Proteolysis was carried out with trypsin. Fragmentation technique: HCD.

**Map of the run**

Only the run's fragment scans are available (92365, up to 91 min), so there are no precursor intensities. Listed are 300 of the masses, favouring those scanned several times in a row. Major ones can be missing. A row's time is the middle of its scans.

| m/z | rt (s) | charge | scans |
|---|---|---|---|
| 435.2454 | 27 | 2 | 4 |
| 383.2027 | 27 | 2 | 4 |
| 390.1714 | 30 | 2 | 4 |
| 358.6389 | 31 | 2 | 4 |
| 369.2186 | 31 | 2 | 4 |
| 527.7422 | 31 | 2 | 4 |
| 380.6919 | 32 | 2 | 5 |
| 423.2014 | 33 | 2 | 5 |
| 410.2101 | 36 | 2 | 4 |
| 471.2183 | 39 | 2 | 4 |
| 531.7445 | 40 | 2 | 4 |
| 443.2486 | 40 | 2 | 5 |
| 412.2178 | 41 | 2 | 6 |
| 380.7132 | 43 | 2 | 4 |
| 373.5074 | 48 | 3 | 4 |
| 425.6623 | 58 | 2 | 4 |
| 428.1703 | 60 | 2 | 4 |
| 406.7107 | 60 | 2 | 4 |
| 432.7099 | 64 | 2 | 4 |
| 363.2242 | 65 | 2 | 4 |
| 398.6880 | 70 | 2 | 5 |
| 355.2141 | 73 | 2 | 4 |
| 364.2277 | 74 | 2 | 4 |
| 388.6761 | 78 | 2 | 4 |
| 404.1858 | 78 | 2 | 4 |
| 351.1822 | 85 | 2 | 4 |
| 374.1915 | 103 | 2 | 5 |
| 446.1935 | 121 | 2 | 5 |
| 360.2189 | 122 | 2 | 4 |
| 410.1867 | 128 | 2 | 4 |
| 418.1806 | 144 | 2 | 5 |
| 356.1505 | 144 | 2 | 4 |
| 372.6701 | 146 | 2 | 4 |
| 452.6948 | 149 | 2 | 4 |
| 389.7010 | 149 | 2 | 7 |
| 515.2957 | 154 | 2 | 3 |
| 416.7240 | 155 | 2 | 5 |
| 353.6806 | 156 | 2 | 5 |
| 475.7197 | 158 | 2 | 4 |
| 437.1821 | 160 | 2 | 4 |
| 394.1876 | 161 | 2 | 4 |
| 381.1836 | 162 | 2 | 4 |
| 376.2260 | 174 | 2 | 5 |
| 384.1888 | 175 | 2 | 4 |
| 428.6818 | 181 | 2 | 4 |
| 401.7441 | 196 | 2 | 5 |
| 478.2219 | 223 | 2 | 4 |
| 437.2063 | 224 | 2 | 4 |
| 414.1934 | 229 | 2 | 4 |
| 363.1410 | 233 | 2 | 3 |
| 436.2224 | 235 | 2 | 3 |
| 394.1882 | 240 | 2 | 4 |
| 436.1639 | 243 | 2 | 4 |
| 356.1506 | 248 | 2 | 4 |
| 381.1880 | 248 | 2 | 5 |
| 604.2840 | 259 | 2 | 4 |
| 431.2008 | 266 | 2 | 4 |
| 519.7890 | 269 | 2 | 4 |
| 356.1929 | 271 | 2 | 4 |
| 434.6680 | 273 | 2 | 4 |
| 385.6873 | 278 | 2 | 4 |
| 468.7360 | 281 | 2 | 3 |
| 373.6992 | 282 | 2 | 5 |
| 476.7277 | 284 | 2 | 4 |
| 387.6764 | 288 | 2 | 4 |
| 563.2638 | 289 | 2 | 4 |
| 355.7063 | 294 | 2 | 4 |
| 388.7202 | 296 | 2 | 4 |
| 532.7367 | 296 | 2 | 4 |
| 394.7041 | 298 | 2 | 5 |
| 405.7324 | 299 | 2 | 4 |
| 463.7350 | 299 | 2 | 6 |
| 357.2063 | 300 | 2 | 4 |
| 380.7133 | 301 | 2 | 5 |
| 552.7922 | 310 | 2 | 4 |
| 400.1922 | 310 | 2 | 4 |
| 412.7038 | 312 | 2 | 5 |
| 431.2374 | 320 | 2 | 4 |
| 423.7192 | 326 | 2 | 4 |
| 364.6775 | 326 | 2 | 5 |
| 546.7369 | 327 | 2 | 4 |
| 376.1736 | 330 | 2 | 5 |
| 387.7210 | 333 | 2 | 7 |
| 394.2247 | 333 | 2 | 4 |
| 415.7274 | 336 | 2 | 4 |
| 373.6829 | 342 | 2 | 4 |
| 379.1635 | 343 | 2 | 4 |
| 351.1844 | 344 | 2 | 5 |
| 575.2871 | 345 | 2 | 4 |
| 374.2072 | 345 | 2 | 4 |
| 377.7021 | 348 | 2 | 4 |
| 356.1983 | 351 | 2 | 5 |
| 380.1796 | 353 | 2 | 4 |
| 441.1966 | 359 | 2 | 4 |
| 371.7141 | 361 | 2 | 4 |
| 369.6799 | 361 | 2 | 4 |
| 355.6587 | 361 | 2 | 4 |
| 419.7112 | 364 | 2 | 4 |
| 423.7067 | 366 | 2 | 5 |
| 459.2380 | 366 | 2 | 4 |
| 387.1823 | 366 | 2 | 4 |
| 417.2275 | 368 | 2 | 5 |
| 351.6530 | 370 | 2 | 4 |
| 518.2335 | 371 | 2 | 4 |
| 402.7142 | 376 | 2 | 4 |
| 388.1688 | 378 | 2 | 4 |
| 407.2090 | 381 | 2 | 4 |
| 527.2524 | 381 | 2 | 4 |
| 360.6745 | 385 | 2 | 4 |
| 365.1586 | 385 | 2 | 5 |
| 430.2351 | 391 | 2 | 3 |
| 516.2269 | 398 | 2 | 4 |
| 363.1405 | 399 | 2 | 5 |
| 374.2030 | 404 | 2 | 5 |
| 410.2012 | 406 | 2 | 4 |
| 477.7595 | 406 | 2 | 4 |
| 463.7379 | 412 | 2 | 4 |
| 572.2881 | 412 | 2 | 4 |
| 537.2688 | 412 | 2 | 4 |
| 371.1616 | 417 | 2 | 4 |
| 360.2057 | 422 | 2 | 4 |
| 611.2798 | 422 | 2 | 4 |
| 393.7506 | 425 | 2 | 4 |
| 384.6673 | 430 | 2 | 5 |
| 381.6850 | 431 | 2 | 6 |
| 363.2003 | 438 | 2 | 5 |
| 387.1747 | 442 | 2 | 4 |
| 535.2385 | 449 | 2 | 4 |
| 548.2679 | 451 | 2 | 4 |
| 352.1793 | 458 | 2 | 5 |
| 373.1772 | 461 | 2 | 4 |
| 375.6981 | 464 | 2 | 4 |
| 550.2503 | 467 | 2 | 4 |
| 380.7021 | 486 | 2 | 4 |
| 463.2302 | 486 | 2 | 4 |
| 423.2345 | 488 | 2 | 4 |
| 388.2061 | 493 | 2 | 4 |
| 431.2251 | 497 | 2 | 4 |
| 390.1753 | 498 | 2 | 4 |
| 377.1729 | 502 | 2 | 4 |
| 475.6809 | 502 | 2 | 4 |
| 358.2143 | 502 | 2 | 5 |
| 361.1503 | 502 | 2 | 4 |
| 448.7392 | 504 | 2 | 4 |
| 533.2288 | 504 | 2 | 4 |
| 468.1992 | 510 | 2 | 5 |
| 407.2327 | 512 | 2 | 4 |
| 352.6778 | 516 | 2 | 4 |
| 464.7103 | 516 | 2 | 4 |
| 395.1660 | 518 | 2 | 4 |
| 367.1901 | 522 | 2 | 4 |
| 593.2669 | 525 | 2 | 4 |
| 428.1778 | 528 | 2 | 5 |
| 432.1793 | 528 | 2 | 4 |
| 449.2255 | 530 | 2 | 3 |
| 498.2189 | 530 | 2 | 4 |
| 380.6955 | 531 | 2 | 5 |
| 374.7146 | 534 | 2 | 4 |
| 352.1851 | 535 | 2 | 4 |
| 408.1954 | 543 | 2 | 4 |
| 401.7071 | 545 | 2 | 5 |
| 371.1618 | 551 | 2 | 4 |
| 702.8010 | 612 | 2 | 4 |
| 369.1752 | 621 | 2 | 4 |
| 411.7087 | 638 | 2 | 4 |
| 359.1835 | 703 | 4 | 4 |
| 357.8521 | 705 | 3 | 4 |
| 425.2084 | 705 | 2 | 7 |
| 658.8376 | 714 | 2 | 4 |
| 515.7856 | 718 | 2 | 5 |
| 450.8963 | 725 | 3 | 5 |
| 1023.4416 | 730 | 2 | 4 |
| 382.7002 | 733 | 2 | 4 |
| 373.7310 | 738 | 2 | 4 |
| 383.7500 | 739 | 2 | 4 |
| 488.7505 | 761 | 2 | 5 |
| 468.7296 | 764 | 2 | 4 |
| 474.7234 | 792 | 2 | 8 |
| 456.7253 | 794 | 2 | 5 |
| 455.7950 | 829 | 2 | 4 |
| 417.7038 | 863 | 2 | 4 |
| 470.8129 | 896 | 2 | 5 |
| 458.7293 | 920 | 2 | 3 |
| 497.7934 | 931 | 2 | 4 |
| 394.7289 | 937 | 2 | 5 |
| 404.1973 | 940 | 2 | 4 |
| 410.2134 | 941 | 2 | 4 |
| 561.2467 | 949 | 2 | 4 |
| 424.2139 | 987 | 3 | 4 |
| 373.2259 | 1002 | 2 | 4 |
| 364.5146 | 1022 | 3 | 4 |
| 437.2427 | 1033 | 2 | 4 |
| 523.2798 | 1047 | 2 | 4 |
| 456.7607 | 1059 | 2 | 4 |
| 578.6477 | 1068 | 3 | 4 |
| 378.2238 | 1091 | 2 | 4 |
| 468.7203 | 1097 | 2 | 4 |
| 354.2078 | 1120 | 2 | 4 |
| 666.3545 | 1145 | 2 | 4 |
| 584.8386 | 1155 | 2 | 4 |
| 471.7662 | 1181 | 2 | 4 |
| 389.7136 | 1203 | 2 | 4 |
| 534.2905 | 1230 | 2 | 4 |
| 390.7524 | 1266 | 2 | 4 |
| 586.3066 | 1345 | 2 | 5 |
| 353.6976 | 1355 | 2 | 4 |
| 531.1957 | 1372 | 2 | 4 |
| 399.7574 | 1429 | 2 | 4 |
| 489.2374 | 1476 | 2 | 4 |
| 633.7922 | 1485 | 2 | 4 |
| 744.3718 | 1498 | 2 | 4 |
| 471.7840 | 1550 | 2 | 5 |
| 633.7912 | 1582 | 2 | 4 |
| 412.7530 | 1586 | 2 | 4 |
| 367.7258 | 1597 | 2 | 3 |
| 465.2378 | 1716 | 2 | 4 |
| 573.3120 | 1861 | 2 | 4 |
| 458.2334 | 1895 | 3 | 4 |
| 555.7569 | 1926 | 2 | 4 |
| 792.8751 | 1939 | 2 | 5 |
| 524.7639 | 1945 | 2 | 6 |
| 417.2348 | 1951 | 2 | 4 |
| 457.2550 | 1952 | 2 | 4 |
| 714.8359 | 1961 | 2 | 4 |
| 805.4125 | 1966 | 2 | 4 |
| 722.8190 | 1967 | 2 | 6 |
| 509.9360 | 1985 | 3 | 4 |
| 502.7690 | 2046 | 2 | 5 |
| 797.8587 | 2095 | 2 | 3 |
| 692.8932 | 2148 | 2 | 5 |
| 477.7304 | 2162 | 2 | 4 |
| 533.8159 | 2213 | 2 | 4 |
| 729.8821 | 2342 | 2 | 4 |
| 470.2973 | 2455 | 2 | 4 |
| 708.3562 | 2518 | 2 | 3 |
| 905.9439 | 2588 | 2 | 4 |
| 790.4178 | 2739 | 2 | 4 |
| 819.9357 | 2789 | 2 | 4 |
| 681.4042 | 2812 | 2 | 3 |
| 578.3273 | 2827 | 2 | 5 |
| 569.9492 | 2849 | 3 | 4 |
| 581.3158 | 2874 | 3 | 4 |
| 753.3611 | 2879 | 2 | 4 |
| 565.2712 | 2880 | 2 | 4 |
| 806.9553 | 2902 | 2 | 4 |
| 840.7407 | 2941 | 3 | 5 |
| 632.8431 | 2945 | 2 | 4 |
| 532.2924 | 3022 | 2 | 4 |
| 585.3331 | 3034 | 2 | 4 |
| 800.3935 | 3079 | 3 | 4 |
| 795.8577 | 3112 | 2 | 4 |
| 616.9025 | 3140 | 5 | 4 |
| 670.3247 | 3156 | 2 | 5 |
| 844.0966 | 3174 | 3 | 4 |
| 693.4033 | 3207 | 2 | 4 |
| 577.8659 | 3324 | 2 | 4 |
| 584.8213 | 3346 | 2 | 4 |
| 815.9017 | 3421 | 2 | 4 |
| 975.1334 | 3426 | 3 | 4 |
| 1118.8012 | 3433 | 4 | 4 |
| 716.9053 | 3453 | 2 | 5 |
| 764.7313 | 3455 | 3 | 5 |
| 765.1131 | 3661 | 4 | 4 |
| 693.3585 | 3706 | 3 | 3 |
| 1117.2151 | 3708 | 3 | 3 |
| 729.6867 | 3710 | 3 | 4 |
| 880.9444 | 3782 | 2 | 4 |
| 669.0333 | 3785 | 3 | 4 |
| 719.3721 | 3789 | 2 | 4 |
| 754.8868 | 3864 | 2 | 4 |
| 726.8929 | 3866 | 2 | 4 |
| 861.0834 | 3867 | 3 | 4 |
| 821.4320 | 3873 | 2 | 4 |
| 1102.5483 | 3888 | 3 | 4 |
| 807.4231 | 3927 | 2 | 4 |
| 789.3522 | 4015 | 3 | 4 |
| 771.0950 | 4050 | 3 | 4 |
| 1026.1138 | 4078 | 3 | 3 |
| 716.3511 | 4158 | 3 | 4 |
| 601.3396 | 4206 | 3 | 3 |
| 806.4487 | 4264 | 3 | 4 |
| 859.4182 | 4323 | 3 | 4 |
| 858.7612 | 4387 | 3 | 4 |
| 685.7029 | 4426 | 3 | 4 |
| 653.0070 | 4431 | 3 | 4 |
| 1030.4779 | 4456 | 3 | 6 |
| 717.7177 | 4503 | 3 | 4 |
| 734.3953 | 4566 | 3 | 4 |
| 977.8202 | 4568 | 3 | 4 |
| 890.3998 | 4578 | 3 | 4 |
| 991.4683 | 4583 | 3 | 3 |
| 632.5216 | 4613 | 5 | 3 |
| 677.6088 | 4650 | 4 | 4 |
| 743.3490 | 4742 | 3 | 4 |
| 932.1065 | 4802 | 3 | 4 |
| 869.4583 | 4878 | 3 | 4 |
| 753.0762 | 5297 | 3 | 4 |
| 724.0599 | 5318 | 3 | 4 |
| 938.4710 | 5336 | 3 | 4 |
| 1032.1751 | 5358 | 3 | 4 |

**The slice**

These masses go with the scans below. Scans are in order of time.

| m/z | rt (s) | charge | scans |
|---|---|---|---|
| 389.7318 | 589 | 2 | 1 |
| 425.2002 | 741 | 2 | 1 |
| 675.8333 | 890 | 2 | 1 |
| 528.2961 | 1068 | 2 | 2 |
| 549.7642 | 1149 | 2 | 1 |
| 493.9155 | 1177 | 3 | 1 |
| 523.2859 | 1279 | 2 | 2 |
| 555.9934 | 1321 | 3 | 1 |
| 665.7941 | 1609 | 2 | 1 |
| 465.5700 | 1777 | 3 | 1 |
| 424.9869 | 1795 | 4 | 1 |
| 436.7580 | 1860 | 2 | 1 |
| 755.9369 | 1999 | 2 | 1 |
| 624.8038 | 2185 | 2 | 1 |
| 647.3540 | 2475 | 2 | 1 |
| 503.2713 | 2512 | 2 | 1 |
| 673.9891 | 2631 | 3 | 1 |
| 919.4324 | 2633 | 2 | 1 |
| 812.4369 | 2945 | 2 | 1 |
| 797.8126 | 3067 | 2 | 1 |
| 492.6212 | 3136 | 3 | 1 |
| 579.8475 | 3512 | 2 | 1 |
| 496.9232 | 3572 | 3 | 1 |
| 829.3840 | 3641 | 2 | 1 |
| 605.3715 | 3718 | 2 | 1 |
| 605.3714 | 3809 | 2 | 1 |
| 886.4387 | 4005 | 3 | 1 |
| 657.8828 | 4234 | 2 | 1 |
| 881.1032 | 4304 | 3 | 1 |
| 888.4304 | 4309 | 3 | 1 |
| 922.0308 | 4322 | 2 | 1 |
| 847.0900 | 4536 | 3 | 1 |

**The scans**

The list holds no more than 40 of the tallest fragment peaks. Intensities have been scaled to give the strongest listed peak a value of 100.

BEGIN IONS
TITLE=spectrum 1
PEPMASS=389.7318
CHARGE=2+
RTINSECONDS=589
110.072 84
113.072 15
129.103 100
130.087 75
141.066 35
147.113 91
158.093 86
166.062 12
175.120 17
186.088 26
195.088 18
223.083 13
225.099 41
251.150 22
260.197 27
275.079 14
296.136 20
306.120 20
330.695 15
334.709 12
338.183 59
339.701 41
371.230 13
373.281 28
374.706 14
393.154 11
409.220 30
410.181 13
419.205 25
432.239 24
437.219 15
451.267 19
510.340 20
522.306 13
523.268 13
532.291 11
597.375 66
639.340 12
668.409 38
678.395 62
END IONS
Peptide matches: none found

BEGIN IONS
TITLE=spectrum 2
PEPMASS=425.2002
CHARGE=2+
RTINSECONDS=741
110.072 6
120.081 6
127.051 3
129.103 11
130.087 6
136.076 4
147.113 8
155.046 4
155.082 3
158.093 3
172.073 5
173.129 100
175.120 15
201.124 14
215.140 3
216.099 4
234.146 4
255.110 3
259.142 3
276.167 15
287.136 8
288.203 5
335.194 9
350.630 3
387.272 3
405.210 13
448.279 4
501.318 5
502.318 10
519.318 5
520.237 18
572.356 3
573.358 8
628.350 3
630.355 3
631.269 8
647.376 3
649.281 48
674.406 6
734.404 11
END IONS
Peptide matches: {"SLEDETR": "95%"}
Ion assignments: {"a2": 173.129, "y5": 649.281, "y4": 520.237, "y2": 276.167, "y1": 175.120, "b2": 201.124, "y3": 405.210, "y5-H2O": 631.269, "y2-NH3": 259.142, "y1-NH3": 158.093}

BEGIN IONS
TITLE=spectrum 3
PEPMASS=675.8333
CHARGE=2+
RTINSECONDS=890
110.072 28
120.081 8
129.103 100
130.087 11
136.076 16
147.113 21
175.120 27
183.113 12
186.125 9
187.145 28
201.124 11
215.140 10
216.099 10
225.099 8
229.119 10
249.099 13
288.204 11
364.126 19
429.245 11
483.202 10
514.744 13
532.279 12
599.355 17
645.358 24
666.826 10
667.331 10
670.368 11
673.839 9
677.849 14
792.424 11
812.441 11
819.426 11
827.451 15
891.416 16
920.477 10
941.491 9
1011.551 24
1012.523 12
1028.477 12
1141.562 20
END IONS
Peptide matches: {"QNTSGASSISSGVR": "60%"}
Ion assignments: {"y1": 175.120, "y8": 792.424, "prec-NH3²⁺": 667.331, "y10": 920.477, "prec-H2O²⁺": 666.826, "b2-H2O": 225.099}

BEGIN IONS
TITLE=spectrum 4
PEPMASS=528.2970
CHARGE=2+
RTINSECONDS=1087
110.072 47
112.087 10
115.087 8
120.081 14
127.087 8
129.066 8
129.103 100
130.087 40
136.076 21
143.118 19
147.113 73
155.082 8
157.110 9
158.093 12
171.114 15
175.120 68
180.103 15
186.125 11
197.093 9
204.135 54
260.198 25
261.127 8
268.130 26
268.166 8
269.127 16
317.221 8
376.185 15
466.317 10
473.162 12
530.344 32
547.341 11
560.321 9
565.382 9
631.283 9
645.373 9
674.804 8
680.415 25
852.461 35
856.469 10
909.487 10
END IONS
Peptide matches: {"RLPVVDGDGK": "99%"}
Ion assignments: {"y1-H2O": 129.103, "y1": 147.113, "y2": 204.135, "y1-NH3": 130.087, "b8": 852.461, "b6": 680.415, "y4": 376.185, "y2-H2O": 186.125, "b4": 466.317, "R-NH3 immonium": 112.087, "b9": 909.487, "b5": 565.382}

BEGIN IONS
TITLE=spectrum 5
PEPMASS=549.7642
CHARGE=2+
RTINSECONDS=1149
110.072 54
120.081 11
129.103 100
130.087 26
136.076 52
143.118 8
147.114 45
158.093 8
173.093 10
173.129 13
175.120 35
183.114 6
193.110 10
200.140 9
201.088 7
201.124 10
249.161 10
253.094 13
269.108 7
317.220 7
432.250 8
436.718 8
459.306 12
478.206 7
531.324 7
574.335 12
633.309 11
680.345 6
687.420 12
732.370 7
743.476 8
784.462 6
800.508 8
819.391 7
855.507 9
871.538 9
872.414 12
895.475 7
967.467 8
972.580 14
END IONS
Peptide matches: unidentified

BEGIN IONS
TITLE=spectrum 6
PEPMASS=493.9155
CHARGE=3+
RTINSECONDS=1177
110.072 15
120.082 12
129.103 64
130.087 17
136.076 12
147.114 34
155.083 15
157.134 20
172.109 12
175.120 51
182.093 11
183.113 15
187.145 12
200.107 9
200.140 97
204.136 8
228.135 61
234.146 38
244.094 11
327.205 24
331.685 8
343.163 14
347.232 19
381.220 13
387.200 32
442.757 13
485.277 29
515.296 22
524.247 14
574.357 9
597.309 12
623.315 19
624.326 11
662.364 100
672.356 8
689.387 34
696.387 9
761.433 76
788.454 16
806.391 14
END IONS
Peptide matches: no confident match

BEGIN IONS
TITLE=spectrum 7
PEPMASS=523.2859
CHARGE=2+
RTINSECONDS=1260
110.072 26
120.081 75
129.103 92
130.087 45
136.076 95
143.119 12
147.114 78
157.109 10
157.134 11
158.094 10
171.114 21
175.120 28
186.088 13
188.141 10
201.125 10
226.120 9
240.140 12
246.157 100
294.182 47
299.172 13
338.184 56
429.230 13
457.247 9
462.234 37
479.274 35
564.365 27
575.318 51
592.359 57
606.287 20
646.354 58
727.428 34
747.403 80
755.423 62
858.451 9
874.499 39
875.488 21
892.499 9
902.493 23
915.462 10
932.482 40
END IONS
Peptide matches: {"LGQTALTDAR": "99%"}
Ion assignments: {"y2": 246.157, "y7": 747.403, "y6": 646.354, "y5": 575.318, "y9": 932.482, "y4": 462.234, "y1": 175.120, "b2": 171.114, "b3": 299.172, "y8-H2O²⁺": 429.230, "a2": 143.119, "y9-NH3": 915.462, "y1-H2O": 157.109, "y1-NH3": 158.094}

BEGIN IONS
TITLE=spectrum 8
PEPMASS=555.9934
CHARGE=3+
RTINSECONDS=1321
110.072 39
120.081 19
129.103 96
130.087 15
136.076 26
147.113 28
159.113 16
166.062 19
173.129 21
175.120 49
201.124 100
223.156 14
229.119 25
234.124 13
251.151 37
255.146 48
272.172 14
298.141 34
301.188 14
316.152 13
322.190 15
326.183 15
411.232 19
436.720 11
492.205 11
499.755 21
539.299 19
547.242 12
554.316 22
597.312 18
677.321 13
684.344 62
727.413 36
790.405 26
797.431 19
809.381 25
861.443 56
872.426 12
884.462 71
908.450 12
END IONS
Peptide matches: {"KIQQELAKPNVLER": "60%"}
Ion assignments: {"y1": 175.120, "y6": 727.413}

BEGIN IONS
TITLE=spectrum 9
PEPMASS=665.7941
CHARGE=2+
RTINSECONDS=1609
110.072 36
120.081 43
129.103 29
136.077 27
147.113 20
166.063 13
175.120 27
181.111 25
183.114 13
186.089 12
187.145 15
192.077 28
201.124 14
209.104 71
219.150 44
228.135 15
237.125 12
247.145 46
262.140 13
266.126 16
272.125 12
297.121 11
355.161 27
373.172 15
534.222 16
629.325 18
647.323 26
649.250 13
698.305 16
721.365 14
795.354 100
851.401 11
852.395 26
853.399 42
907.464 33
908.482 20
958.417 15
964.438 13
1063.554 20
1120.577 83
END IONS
Peptide matches: {"GDVTYPGYTDDK": "99%"}
Ion assignments: {"y7": 795.354, "y1-H2O": 129.103, "Y immonium": 136.077, "b4-H2O": 355.161, "y1": 147.113, "y6": 698.305, "int. PGYTD": 534.222, "y8": 958.417, "b4": 373.172, "y2": 262.140, "int. PGYTDD": 649.250, "b3": 272.125}
Further peaks fit a co-eluting peptide: AHGGVSVFGGVGER (2+), giving y1 175.120, b2 209.104, b3 266.126, y7 721.365, y9 907.464, y11 1063.554, y12 1120.577

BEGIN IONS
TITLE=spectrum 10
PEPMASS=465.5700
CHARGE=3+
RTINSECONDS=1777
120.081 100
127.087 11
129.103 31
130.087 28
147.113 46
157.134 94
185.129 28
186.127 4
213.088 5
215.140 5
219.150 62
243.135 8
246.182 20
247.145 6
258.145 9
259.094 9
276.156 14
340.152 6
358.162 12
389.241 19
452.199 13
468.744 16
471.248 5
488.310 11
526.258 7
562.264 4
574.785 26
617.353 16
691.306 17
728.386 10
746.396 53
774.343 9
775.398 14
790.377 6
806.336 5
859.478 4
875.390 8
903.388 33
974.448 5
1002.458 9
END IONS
Peptide matches: {"FVPDERFEEVK": "99%"}
Ion assignments: {"F immonium": 120.081, "a2": 219.150, "y1": 147.113, "y1-H2O": 129.103, "y1-NH3": 130.087, "y9²⁺": 574.785, "y2": 246.182, "y7²⁺": 468.744, "int. EEV": 358.162, "int. PDERFE": 774.343, "int. EE": 259.094, "y8²⁺": 526.258, "b2": 247.145, "int. EEV-H2O": 340.152, "int. PD": 213.088, "int. ERFE": 562.264}

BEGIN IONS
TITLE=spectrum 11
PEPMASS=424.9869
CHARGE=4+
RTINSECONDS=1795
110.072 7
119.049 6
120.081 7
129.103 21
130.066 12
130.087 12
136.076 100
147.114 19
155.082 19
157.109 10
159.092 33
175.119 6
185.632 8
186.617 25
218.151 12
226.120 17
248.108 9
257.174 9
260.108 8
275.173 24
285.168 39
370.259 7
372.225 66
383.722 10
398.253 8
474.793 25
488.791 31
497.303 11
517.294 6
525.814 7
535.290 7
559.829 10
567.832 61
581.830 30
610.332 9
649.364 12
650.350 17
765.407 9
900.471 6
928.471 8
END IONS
Peptide matches: {"RQIPDRPLWYPGAK": "99%"}
Ion assignments: {"Y immonium": 136.076, "y4": 372.225, "b2": 285.168, "W immonium": 159.092, "b8²⁺": 488.791, "b9²⁺": 581.830, "y4²⁺": 186.617, "y3": 275.173, "y1-H2O": 129.103, "y1": 147.114, "int. PG": 155.082, "y11²⁺": 650.350, "int. PGA": 226.120, "y1-NH3": 130.087, "y2": 218.151, "b6²⁺": 383.722, "a2": 257.174, "b5": 610.332, "int. PDRPLW": 765.407, "b3": 398.253, "y5": 535.290, "a3": 370.259}

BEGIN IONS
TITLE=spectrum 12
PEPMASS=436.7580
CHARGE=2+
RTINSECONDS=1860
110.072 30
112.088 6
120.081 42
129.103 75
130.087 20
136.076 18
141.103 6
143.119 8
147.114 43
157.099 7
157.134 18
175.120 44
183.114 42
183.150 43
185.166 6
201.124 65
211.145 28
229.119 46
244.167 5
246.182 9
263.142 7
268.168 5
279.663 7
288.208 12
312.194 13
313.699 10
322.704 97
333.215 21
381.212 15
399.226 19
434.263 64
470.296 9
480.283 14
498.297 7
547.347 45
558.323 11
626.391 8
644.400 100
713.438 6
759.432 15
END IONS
Peptide matches: {"LDPLTSVK": "99%"}
Ion assignments: {"y6": 644.400, "y6²⁺": 322.704, "y1-H2O": 129.103, "a2": 201.124, "y4": 434.263, "b2": 229.119, "y5": 547.347, "int. PL-CO": 183.150, "y1": 147.114, "int. PL": 211.145, "y3": 333.215, "y1-NH3": 130.087, "int. PLTS": 399.226, "y7": 759.432, "int. PLT": 312.194, "y6-H2O²⁺": 313.699, "y2": 246.182, "y6-H2O": 626.391, "int. PLTSV": 498.297}

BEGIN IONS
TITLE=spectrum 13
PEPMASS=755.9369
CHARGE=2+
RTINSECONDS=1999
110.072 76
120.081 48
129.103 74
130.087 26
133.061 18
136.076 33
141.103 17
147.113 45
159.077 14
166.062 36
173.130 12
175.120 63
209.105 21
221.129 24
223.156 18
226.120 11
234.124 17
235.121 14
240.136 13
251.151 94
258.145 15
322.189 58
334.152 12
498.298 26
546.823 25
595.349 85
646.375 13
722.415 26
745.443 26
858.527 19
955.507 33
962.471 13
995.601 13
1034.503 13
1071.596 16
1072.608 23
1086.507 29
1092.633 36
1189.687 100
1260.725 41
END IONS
Peptide matches: {"IHAPPHIVWSVVR": "99%"}
Ion assignments: {"y10": 1189.687, "b2": 251.151, "y10²⁺": 595.349, "H immonium": 110.072, "y1": 175.120, "b3": 322.189, "y11": 1260.725, "y9": 1092.633, "y8²⁺": 498.298, "y6": 745.443, "y9²⁺": 546.823, "int. HA": 209.105, "y7": 858.527, "a2": 223.156, "int. PH": 235.121, "y5": 646.375, "y8": 995.601}

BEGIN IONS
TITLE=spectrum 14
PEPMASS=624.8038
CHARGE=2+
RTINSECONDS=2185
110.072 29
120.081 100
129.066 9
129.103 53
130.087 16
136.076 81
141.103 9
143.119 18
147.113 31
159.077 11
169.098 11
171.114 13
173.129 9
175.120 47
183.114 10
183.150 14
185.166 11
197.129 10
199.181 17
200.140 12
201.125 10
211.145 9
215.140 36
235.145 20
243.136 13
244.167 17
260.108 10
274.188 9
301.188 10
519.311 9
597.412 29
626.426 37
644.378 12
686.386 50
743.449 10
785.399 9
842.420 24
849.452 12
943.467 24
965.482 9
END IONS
Peptide matches: {"TGFTGGLNYYR": "95%", "TGFTGGINYYR": "5%"}
Ion assignments under the best match: {"F immonium": 120.081, "Y immonium": 136.076, "y1": 175.120, "y7": 842.420, "y8": 943.467, "b2": 159.077, "y6": 785.399}

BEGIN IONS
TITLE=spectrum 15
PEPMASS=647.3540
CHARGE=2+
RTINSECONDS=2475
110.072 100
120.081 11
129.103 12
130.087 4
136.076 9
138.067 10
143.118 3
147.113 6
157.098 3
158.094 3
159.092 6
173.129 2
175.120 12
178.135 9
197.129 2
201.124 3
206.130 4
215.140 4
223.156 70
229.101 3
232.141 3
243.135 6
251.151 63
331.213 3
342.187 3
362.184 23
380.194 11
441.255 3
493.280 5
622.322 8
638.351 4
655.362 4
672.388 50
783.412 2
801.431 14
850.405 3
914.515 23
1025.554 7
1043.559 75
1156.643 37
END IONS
Peptide matches: {"HLELEPMIVGR": "99%"}
Ion assignments: {"H immonium": 110.072, "y9": 1043.559, "a2": 223.156, "b2": 251.151, "y6": 672.388, "y10": 1156.643, "y8": 914.515, "b3-H2O": 362.184, "y7": 801.431, "y1": 175.120, "int. VG-CO": 129.103, "b3": 380.194, "b5": 622.322, "y9-H2O": 1025.554, "int. LE": 243.135, "b4": 493.280, "int. LE-CO": 215.140, "prec-H2O²⁺": 638.351, "y6-NH3": 655.362, "y3": 331.213, "int. PMI": 342.187, "y2": 232.141, "y1-NH3": 158.094, "int. PMIV": 441.255, "int. PM": 229.101, "int. VG": 157.098}

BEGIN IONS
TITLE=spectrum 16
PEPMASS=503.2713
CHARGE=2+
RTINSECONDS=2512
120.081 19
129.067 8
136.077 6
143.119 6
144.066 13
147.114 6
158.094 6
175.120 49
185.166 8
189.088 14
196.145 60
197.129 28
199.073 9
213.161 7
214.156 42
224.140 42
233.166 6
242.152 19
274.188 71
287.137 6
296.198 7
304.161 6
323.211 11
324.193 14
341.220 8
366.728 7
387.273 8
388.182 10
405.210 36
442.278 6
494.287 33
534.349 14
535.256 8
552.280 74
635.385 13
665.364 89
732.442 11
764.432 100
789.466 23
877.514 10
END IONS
Peptide matches: {"DTGPTFVIR": "99%"}
Ion assignments: {"y1": 175.120, "y7": 789.466, "F immonium": 120.081, "y4": 534.349, "a2": 189.088, "y5": 635.385, "y6": 732.442, "b2-H2O": 199.073, "y3": 387.273, "y6²⁺": 366.728, "y1-NH3": 158.094}

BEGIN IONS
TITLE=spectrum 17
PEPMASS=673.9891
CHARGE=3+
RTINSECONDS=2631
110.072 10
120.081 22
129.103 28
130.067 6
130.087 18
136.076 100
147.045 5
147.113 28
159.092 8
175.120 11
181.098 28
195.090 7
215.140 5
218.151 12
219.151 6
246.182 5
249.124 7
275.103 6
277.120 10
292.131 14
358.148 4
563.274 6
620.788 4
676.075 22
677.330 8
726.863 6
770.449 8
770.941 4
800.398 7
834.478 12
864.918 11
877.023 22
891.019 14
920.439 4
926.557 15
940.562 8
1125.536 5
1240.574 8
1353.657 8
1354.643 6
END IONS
Peptide matches: {"YQEFVIDSEREQFMAK": "99%"}
Ion assignments: {"Y immonium": 136.076, "y1-H2O": 129.103, "y1": 147.113, "F immonium": 120.081, "y1-NH3": 130.087, "b2": 292.131, "y2": 218.151, "y14²⁺": 864.918, "int. EF": 277.120, "y11²⁺": 677.330, "y10": 1240.574, "y11": 1353.657, "int. EF-CO": 249.124, "y13²⁺": 800.398, "b2-NH3": 275.103, "y12²⁺": 726.863, "y9²⁺": 563.274, "y9": 1125.536, "y10²⁺": 620.788, "y15-NH3²⁺": 920.439}

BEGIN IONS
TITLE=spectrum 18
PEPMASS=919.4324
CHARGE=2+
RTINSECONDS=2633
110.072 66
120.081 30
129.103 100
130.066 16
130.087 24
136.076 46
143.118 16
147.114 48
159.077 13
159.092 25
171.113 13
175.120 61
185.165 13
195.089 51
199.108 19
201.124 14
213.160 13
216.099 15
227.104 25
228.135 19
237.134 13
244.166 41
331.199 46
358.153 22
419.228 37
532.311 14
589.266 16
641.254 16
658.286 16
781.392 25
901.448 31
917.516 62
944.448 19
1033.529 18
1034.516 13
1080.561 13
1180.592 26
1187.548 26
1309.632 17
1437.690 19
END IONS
Peptide matches: {"TGGNAGAEFDGTDLIGNTK": "99%"}
Ion assignments: {"y1-H2O": 129.103, "y1": 147.114, "y4": 419.228, "F immonium": 120.081, "y11": 1180.592, "y1-NH3": 130.087, "y14": 1437.690, "y10": 1033.529, "y12": 1309.632, "b8": 658.286, "b8-NH3": 641.254, "b3": 216.099, "y5": 532.311, "b2": 159.077}

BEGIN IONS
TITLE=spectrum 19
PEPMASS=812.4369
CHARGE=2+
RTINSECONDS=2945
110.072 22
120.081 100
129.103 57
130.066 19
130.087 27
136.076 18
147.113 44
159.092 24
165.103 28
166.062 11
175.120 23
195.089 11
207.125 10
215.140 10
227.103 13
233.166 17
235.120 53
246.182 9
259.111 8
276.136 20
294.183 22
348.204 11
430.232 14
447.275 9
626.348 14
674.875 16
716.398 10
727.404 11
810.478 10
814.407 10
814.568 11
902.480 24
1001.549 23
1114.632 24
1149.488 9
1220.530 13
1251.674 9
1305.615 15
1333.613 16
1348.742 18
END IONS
Peptide matches: {"FQPHLVWNLDQVK": "99%"}
Ion assignments: {"F immonium": 120.081, "y1-H2O": 129.103, "int. PH": 235.120, "y1": 147.113, "y1-NH3": 130.087, "W immonium": 159.092, "y9": 1114.632, "y7": 902.480, "y8": 1001.549, "H immonium": 110.072, "b2": 276.136, "y11": 1348.742, "y11²⁺": 674.875, "y10²⁺": 626.348, "int. PHL": 348.204, "y6": 716.398, "int. PH-CO": 207.125, "y2": 246.182, "int. PHLV": 447.275, "b2-NH3": 259.111}

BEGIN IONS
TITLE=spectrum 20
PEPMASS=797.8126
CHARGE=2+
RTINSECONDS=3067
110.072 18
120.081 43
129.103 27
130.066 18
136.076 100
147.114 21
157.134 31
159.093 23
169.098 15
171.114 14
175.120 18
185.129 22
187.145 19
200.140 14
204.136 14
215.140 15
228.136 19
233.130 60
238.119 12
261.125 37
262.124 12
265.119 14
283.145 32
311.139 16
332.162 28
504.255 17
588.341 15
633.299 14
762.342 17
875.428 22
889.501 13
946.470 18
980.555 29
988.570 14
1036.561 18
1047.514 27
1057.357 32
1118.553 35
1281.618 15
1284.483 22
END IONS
Peptide matches: unassigned

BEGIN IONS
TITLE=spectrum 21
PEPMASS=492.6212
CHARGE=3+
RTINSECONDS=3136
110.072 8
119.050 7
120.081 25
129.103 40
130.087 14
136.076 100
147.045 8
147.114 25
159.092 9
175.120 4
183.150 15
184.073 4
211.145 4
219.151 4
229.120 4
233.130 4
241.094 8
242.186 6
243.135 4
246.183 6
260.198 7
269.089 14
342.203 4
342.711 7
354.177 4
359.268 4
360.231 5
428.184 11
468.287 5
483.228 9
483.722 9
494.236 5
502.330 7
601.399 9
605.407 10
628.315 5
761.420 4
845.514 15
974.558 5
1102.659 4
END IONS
Peptide matches: {"YPLKEPFVELLK": "99%"}
Ion assignments: {"Y immonium": 136.076, "y1-H2O": 129.103, "F immonium": 120.081, "y1": 147.114, "y7": 845.514, "int. PL-CO": 183.150, "y1-NH3": 130.087, "y5": 601.399, "y2": 260.198, "y4": 502.330, "y2-H2O": 242.186, "int. PLKE": 468.287, "y8": 974.558, "int. VEL": 342.203, "a2": 233.130, "int. PL": 211.145, "int. EL": 243.135, "int. VE": 229.120, "y9": 1102.659}

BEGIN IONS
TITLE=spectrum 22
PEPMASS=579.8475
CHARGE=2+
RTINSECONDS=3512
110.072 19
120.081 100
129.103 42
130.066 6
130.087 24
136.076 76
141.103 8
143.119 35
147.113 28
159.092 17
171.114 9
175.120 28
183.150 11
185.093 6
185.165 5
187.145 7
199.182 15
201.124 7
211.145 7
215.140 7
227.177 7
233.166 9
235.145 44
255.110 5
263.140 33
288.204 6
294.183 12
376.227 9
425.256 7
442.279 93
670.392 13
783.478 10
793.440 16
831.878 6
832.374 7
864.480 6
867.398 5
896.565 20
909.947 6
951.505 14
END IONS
Peptide matches: {"YVLILDPGIR": "99%"}
Ion assignments: {"y4": 442.279, "Y immonium": 136.076, "a2": 235.145, "int. GI-CO": 143.119, "b2": 263.140, "y1": 175.120, "y8": 896.565, "int. LI-CO": 199.182, "y6": 670.392, "y7": 783.478, "b3": 376.227, "int. GI": 171.114, "int. LI": 227.177, "y4-NH3": 425.256, "y2": 288.204}

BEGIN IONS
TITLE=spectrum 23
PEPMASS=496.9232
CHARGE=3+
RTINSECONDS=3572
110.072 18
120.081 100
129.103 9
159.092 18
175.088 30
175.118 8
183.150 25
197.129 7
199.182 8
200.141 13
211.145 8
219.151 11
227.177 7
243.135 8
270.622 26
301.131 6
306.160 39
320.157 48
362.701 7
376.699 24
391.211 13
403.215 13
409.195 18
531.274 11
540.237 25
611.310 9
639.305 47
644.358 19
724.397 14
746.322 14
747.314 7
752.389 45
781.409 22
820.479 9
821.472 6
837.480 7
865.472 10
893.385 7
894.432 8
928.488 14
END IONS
Peptide matches: {"FWNLFHLQPMR": "99%"}
Ion assignments: {"F immonium": 120.081, "y2": 306.160, "y6": 781.409, "y5": 644.358, "W immonium": 159.092, "H immonium": 110.072, "y7": 928.488, "y3": 403.215, "y6²⁺": 391.211, "y4": 531.274, "y1": 175.118}

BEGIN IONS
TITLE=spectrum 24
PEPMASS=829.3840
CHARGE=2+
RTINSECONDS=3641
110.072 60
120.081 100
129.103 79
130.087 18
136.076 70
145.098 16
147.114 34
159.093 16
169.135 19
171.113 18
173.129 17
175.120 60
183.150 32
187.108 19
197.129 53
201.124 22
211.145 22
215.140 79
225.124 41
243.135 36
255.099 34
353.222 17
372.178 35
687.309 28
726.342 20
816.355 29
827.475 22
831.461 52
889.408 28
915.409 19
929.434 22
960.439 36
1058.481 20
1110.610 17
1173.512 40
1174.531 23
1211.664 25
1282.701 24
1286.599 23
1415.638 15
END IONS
Peptide matches: {"ELELDELEYYGER": "99%"}
Ion assignments: {"a2": 215.140, "Y immonium": 136.076, "y1": 175.120, "b2-H2O": 225.124, "y9": 1173.512, "b2": 243.135, "b3": 372.178, "y6": 816.355, "y5": 687.309, "y10": 1286.599, "y7": 929.434, "y8": 1058.481, "y11": 1415.638}

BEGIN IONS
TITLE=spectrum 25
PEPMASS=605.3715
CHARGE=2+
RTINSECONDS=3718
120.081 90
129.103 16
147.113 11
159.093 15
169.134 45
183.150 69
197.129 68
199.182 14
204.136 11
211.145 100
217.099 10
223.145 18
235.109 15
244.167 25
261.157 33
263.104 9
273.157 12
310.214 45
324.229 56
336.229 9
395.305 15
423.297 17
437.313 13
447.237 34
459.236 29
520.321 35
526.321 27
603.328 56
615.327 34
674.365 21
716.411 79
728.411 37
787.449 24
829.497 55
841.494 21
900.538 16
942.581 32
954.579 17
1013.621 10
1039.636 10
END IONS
Peptide matches: {"VPLILGIWGGKG": "95%"}
Ion assignments: {"b2": 197.129, "int. PLI": 324.229, "a2": 169.134, "b3": 310.214, "y3": 261.157, "y8": 787.449, "y7": 674.365, "b4": 423.297, "y9": 900.538, "a4": 395.305, "W immonium": 159.093, "int. PLIL": 437.313, "y2": 204.136, "y10": 1013.621}

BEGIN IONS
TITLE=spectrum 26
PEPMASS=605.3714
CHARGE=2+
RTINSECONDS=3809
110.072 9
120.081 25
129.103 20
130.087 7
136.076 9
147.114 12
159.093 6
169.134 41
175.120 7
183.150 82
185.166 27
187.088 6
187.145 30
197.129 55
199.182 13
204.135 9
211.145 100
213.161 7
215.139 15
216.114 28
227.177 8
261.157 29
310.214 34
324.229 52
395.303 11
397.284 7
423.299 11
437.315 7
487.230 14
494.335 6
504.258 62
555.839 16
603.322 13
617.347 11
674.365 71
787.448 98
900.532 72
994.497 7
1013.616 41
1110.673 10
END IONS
The same precursor as scan 25, but 2 min later. Shared peaks include scan 25's b3, b4, y2, y3, y7, y8, y9 and y10.
Peptide matches: {"VPLILGIWGGKG": "99%"}
Ion assignments: {"int. PL": 211.145, "y8": 787.448, "int. PL-CO": 183.150, "y9": 900.532, "y7": 674.365, "y5": 504.258, "b2": 197.129, "int. PLI": 324.229, "a2": 169.134, "y10": 1013.616, "b3": 310.214, "y3": 261.157, "y11²⁺": 555.839, "y5-NH3": 487.230, "int. LI-CO": 199.182, "a4": 395.303, "y6": 617.347, "b4": 423.299, "y11": 1110.673, "y2": 204.135, "int. LI": 227.177, "int. LILG": 397.284, "int. PLIL": 437.315, "int. PLILG": 494.335, "W immonium": 159.093}

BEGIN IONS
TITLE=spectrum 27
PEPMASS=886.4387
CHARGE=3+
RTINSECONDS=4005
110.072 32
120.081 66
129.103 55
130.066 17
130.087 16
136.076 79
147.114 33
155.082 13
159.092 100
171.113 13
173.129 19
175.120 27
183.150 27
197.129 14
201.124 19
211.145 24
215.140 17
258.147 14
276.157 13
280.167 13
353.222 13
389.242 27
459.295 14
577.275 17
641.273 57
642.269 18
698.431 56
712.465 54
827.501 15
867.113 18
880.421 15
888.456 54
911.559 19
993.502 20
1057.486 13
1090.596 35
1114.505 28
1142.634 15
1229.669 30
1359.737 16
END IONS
Peptide matches: {"GHDM[Oxidation]LAPFTAGWQSTDVDPLIIEK": "90%"}
Ion assignments: {"W immonium": 159.092, "F immonium": 120.081, "b6": 641.273, "y1-H2O": 129.103, "y6": 712.465, "y1": 147.114, "H immonium": 110.072, "y11": 1229.669, "b11": 1114.505, "int. PL-CO": 183.150, "y3": 389.242, "int. PL": 211.145, "b6-CH4SO": 577.275, "y1-NH3": 130.087, "y10": 1142.634, "y2-H2O": 258.147, "y2": 276.157, "b10": 1057.486}

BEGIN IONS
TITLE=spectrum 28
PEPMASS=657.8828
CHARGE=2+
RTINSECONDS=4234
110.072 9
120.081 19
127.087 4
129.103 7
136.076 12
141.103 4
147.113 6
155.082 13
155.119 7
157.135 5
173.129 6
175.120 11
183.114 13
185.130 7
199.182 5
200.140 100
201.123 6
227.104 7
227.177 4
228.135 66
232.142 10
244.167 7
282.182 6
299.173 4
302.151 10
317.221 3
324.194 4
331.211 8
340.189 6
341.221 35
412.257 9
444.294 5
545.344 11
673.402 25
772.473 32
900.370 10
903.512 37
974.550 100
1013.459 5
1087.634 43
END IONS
Peptide matches: {"NLIAMVQTIVGR": "99%"}
Ion assignments: {"y9": 974.550, "a2": 200.140, "b2": 228.135, "y10": 1087.634, "y8": 903.512, "b3": 341.221, "y7": 772.473, "y6": 673.402, "y5": 545.344, "y1": 175.120, "y2": 232.142, "b4": 412.257, "y3": 331.211, "int. IA": 185.130, "int. LI-CO": 199.182, "int. IA-CO": 157.135, "y4": 444.294, "int. LI": 227.177, "b3-NH3": 324.194}

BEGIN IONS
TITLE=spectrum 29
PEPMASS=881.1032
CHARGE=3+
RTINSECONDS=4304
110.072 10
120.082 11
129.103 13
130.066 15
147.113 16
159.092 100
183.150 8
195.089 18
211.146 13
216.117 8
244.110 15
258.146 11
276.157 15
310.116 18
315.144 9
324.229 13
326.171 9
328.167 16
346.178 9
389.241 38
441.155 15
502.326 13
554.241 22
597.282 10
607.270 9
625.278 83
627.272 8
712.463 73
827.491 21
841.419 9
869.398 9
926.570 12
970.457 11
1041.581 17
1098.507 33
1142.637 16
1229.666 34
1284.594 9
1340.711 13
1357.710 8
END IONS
Compared with scan 27, this peptide measures about 16.01 Da lighter. Shared peaks include that scan's y1, y2, y3, y6, y10 and y11. Shifted by that mass: scan 27's b6 to 625.278, b11 to 1098.507.
Peptide matches: {"GHDMLAPFTAGWQSTDVDPLIIEK": "99%"}
Ion assignments: {"W immonium": 159.092, "b6": 625.278, "y6": 712.463, "y3": 389.241, "y11": 1229.666, "b11": 1098.507, "b5": 554.241, "y7": 827.491, "b3": 310.116, "b2": 195.089, "y9": 1041.581, "y10": 1142.637, "y1": 147.113, "int. PFT-H2O": 328.167, "int. GW": 244.110, "y2": 276.157, "b4": 441.155, "y1-H2O": 129.103, "y12-NH3": 1340.711, "y4": 502.326, "int. PLI": 324.229, "int. PL": 211.146, "y2-H2O": 258.146, "F immonium": 120.082, "b9": 970.457, "H immonium": 110.072, "a6": 597.282, "int. WQ": 315.144, "b12": 1284.594, "b8": 869.398, "int. DPL": 326.171, "b6-H2O": 607.270, "int. PFT": 346.178, "int. PL-CO": 183.150}

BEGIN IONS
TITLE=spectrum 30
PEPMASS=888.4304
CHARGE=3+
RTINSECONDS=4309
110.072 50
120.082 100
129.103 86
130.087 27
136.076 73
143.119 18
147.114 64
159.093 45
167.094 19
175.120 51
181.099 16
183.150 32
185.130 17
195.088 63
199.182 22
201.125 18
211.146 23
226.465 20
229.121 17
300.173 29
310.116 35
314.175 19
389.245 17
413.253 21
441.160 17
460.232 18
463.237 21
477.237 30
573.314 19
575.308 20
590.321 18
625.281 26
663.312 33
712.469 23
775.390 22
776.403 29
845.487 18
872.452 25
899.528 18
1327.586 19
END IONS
Peptide matches: {"GHDMLAPFTAGWQSTDVDPLIIEK plus a sodium ion in place of a proton (+21.982 Da), site not determined": "40%"}
Ion assignments: {"F immonium": 120.082, "y1-H2O": 129.103, "y1": 147.114, "b2": 195.088, "H immonium": 110.072, "W immonium": 159.093, "b3": 310.116, "y1-NH3": 130.087, "b6": 625.281, "y6": 712.469, "a2": 167.094, "b4": 441.160, "y3": 389.245}

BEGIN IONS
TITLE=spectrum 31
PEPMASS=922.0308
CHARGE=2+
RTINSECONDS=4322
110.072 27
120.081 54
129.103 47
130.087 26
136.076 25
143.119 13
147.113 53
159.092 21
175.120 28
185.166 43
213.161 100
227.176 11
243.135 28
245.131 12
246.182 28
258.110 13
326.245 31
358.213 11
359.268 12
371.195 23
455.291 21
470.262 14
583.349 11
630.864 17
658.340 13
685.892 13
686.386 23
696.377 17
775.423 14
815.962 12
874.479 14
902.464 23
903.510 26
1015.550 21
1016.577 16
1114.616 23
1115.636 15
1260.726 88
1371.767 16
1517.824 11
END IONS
Peptide matches: {"VLLEQPFIKDDSVLVK": "99%"}
Ion assignments: {"b2": 213.161, "y11": 1260.726, "F immonium": 120.081, "y1": 147.113, "y1-H2O": 129.103, "a2": 185.166, "b3": 326.245, "int. LE": 243.135, "y2": 246.182, "y1-NH3": 130.087, "y8": 903.510, "y12-NH3²⁺": 686.386, "int. LEQ": 371.195, "b4": 455.291, "y11²⁺": 630.864, "y12-NH3": 1371.767, "y7": 775.423, "int. EQ": 258.110, "y12-H2O²⁺": 685.892, "y14²⁺": 815.962, "y3": 359.268, "int. PF": 245.131, "b5": 583.349, "y13": 1517.824, "int. PFI": 358.213, "int. LL": 227.176}

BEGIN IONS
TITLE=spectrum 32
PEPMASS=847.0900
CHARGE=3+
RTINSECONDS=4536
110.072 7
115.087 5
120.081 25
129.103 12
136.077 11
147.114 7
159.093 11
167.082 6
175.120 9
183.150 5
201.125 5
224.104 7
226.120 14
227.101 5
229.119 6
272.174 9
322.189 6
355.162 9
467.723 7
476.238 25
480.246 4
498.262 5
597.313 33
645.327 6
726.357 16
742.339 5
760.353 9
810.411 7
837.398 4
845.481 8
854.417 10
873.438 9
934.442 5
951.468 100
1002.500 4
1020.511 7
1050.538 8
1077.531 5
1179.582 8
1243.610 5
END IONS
Peptide matches: {"TGPELFDIFGPSVEVPQEPNNPR": "99%"}
Ion assignments: {"y8": 951.468, "y5": 597.313, "y8²⁺": 476.238, "F immonium": 120.081, "y6": 726.357, "int. PQ": 226.120, "y7": 854.417, "b8": 873.438, "int. PQE": 355.162, "y2": 272.174, "y1": 175.120, "b7": 760.353, "y10": 1179.582, "y9": 1050.538, "y8-NH3²⁺": 467.723, "b9": 1020.511, "int. DI": 229.119, "b6": 645.327, "b10": 1077.531, "b12-H2O": 1243.610, "b5": 498.262, "int. DI-CO": 201.125, "b7-H2O": 742.339, "y8-NH3": 934.442, "b5-H2O": 480.246, "b9-H2O": 1002.500}

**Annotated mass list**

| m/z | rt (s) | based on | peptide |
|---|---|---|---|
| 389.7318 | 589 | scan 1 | not assigned |
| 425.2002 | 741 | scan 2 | SLEDETR |
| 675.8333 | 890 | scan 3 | QNTSGASSISSGVR (uncertain) |
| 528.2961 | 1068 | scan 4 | RLPVVDGDGK |
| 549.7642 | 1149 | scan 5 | not assigned |
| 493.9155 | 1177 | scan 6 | not assigned |
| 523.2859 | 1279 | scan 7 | LGQTALTDAR |
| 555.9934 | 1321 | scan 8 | KIQQELAKPNVLER (uncertain) |
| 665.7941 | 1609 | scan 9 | GDVTYPGYTDDK |
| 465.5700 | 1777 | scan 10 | FVPDERFEEVK |
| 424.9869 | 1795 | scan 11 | RQIPDRPLWYPGAK |
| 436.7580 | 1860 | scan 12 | LDPLTSVK |
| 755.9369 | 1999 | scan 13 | IHAPPHIVWSVVR |
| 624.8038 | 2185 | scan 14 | TGFTGGLNYYR |
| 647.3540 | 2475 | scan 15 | HLELEPMIVGR |
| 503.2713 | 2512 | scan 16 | DTGPTFVIR |
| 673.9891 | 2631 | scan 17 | YQEFVIDSEREQFMAK |
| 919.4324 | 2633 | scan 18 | TGGNAGAEFDGTDLIGNTK |
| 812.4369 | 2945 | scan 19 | FQPHLVWNLDQVK |
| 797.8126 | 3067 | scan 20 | not assigned |
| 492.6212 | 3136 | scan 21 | YPLKEPFVELLK |
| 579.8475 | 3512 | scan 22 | YVLILDPGIR |
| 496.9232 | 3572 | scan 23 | FWNLFHLQPMR |
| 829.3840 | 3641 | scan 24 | ELELDELEYYGER |
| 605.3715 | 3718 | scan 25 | VPLILGIWGGKG |
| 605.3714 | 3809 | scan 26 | VPLILGIWGGKG |
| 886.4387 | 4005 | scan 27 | GHDM[Oxidation]LAPFTAGWQSTDVDPLIIEK |
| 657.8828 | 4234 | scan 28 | NLIAMVQTIVGR |
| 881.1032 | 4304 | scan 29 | GHDMLAPFTAGWQSTDVDPLIIEK |
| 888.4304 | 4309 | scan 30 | GHDMLAPFTAGWQSTDVDPLIIEK with a sodium ion in place of a proton (+21.982 Da); the site is not settled (only a guess) |
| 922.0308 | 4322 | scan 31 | VLLEQPFIKDDSVLVK |
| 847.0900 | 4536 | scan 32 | TGPELFDIFGPSVEVPQEPNNPR |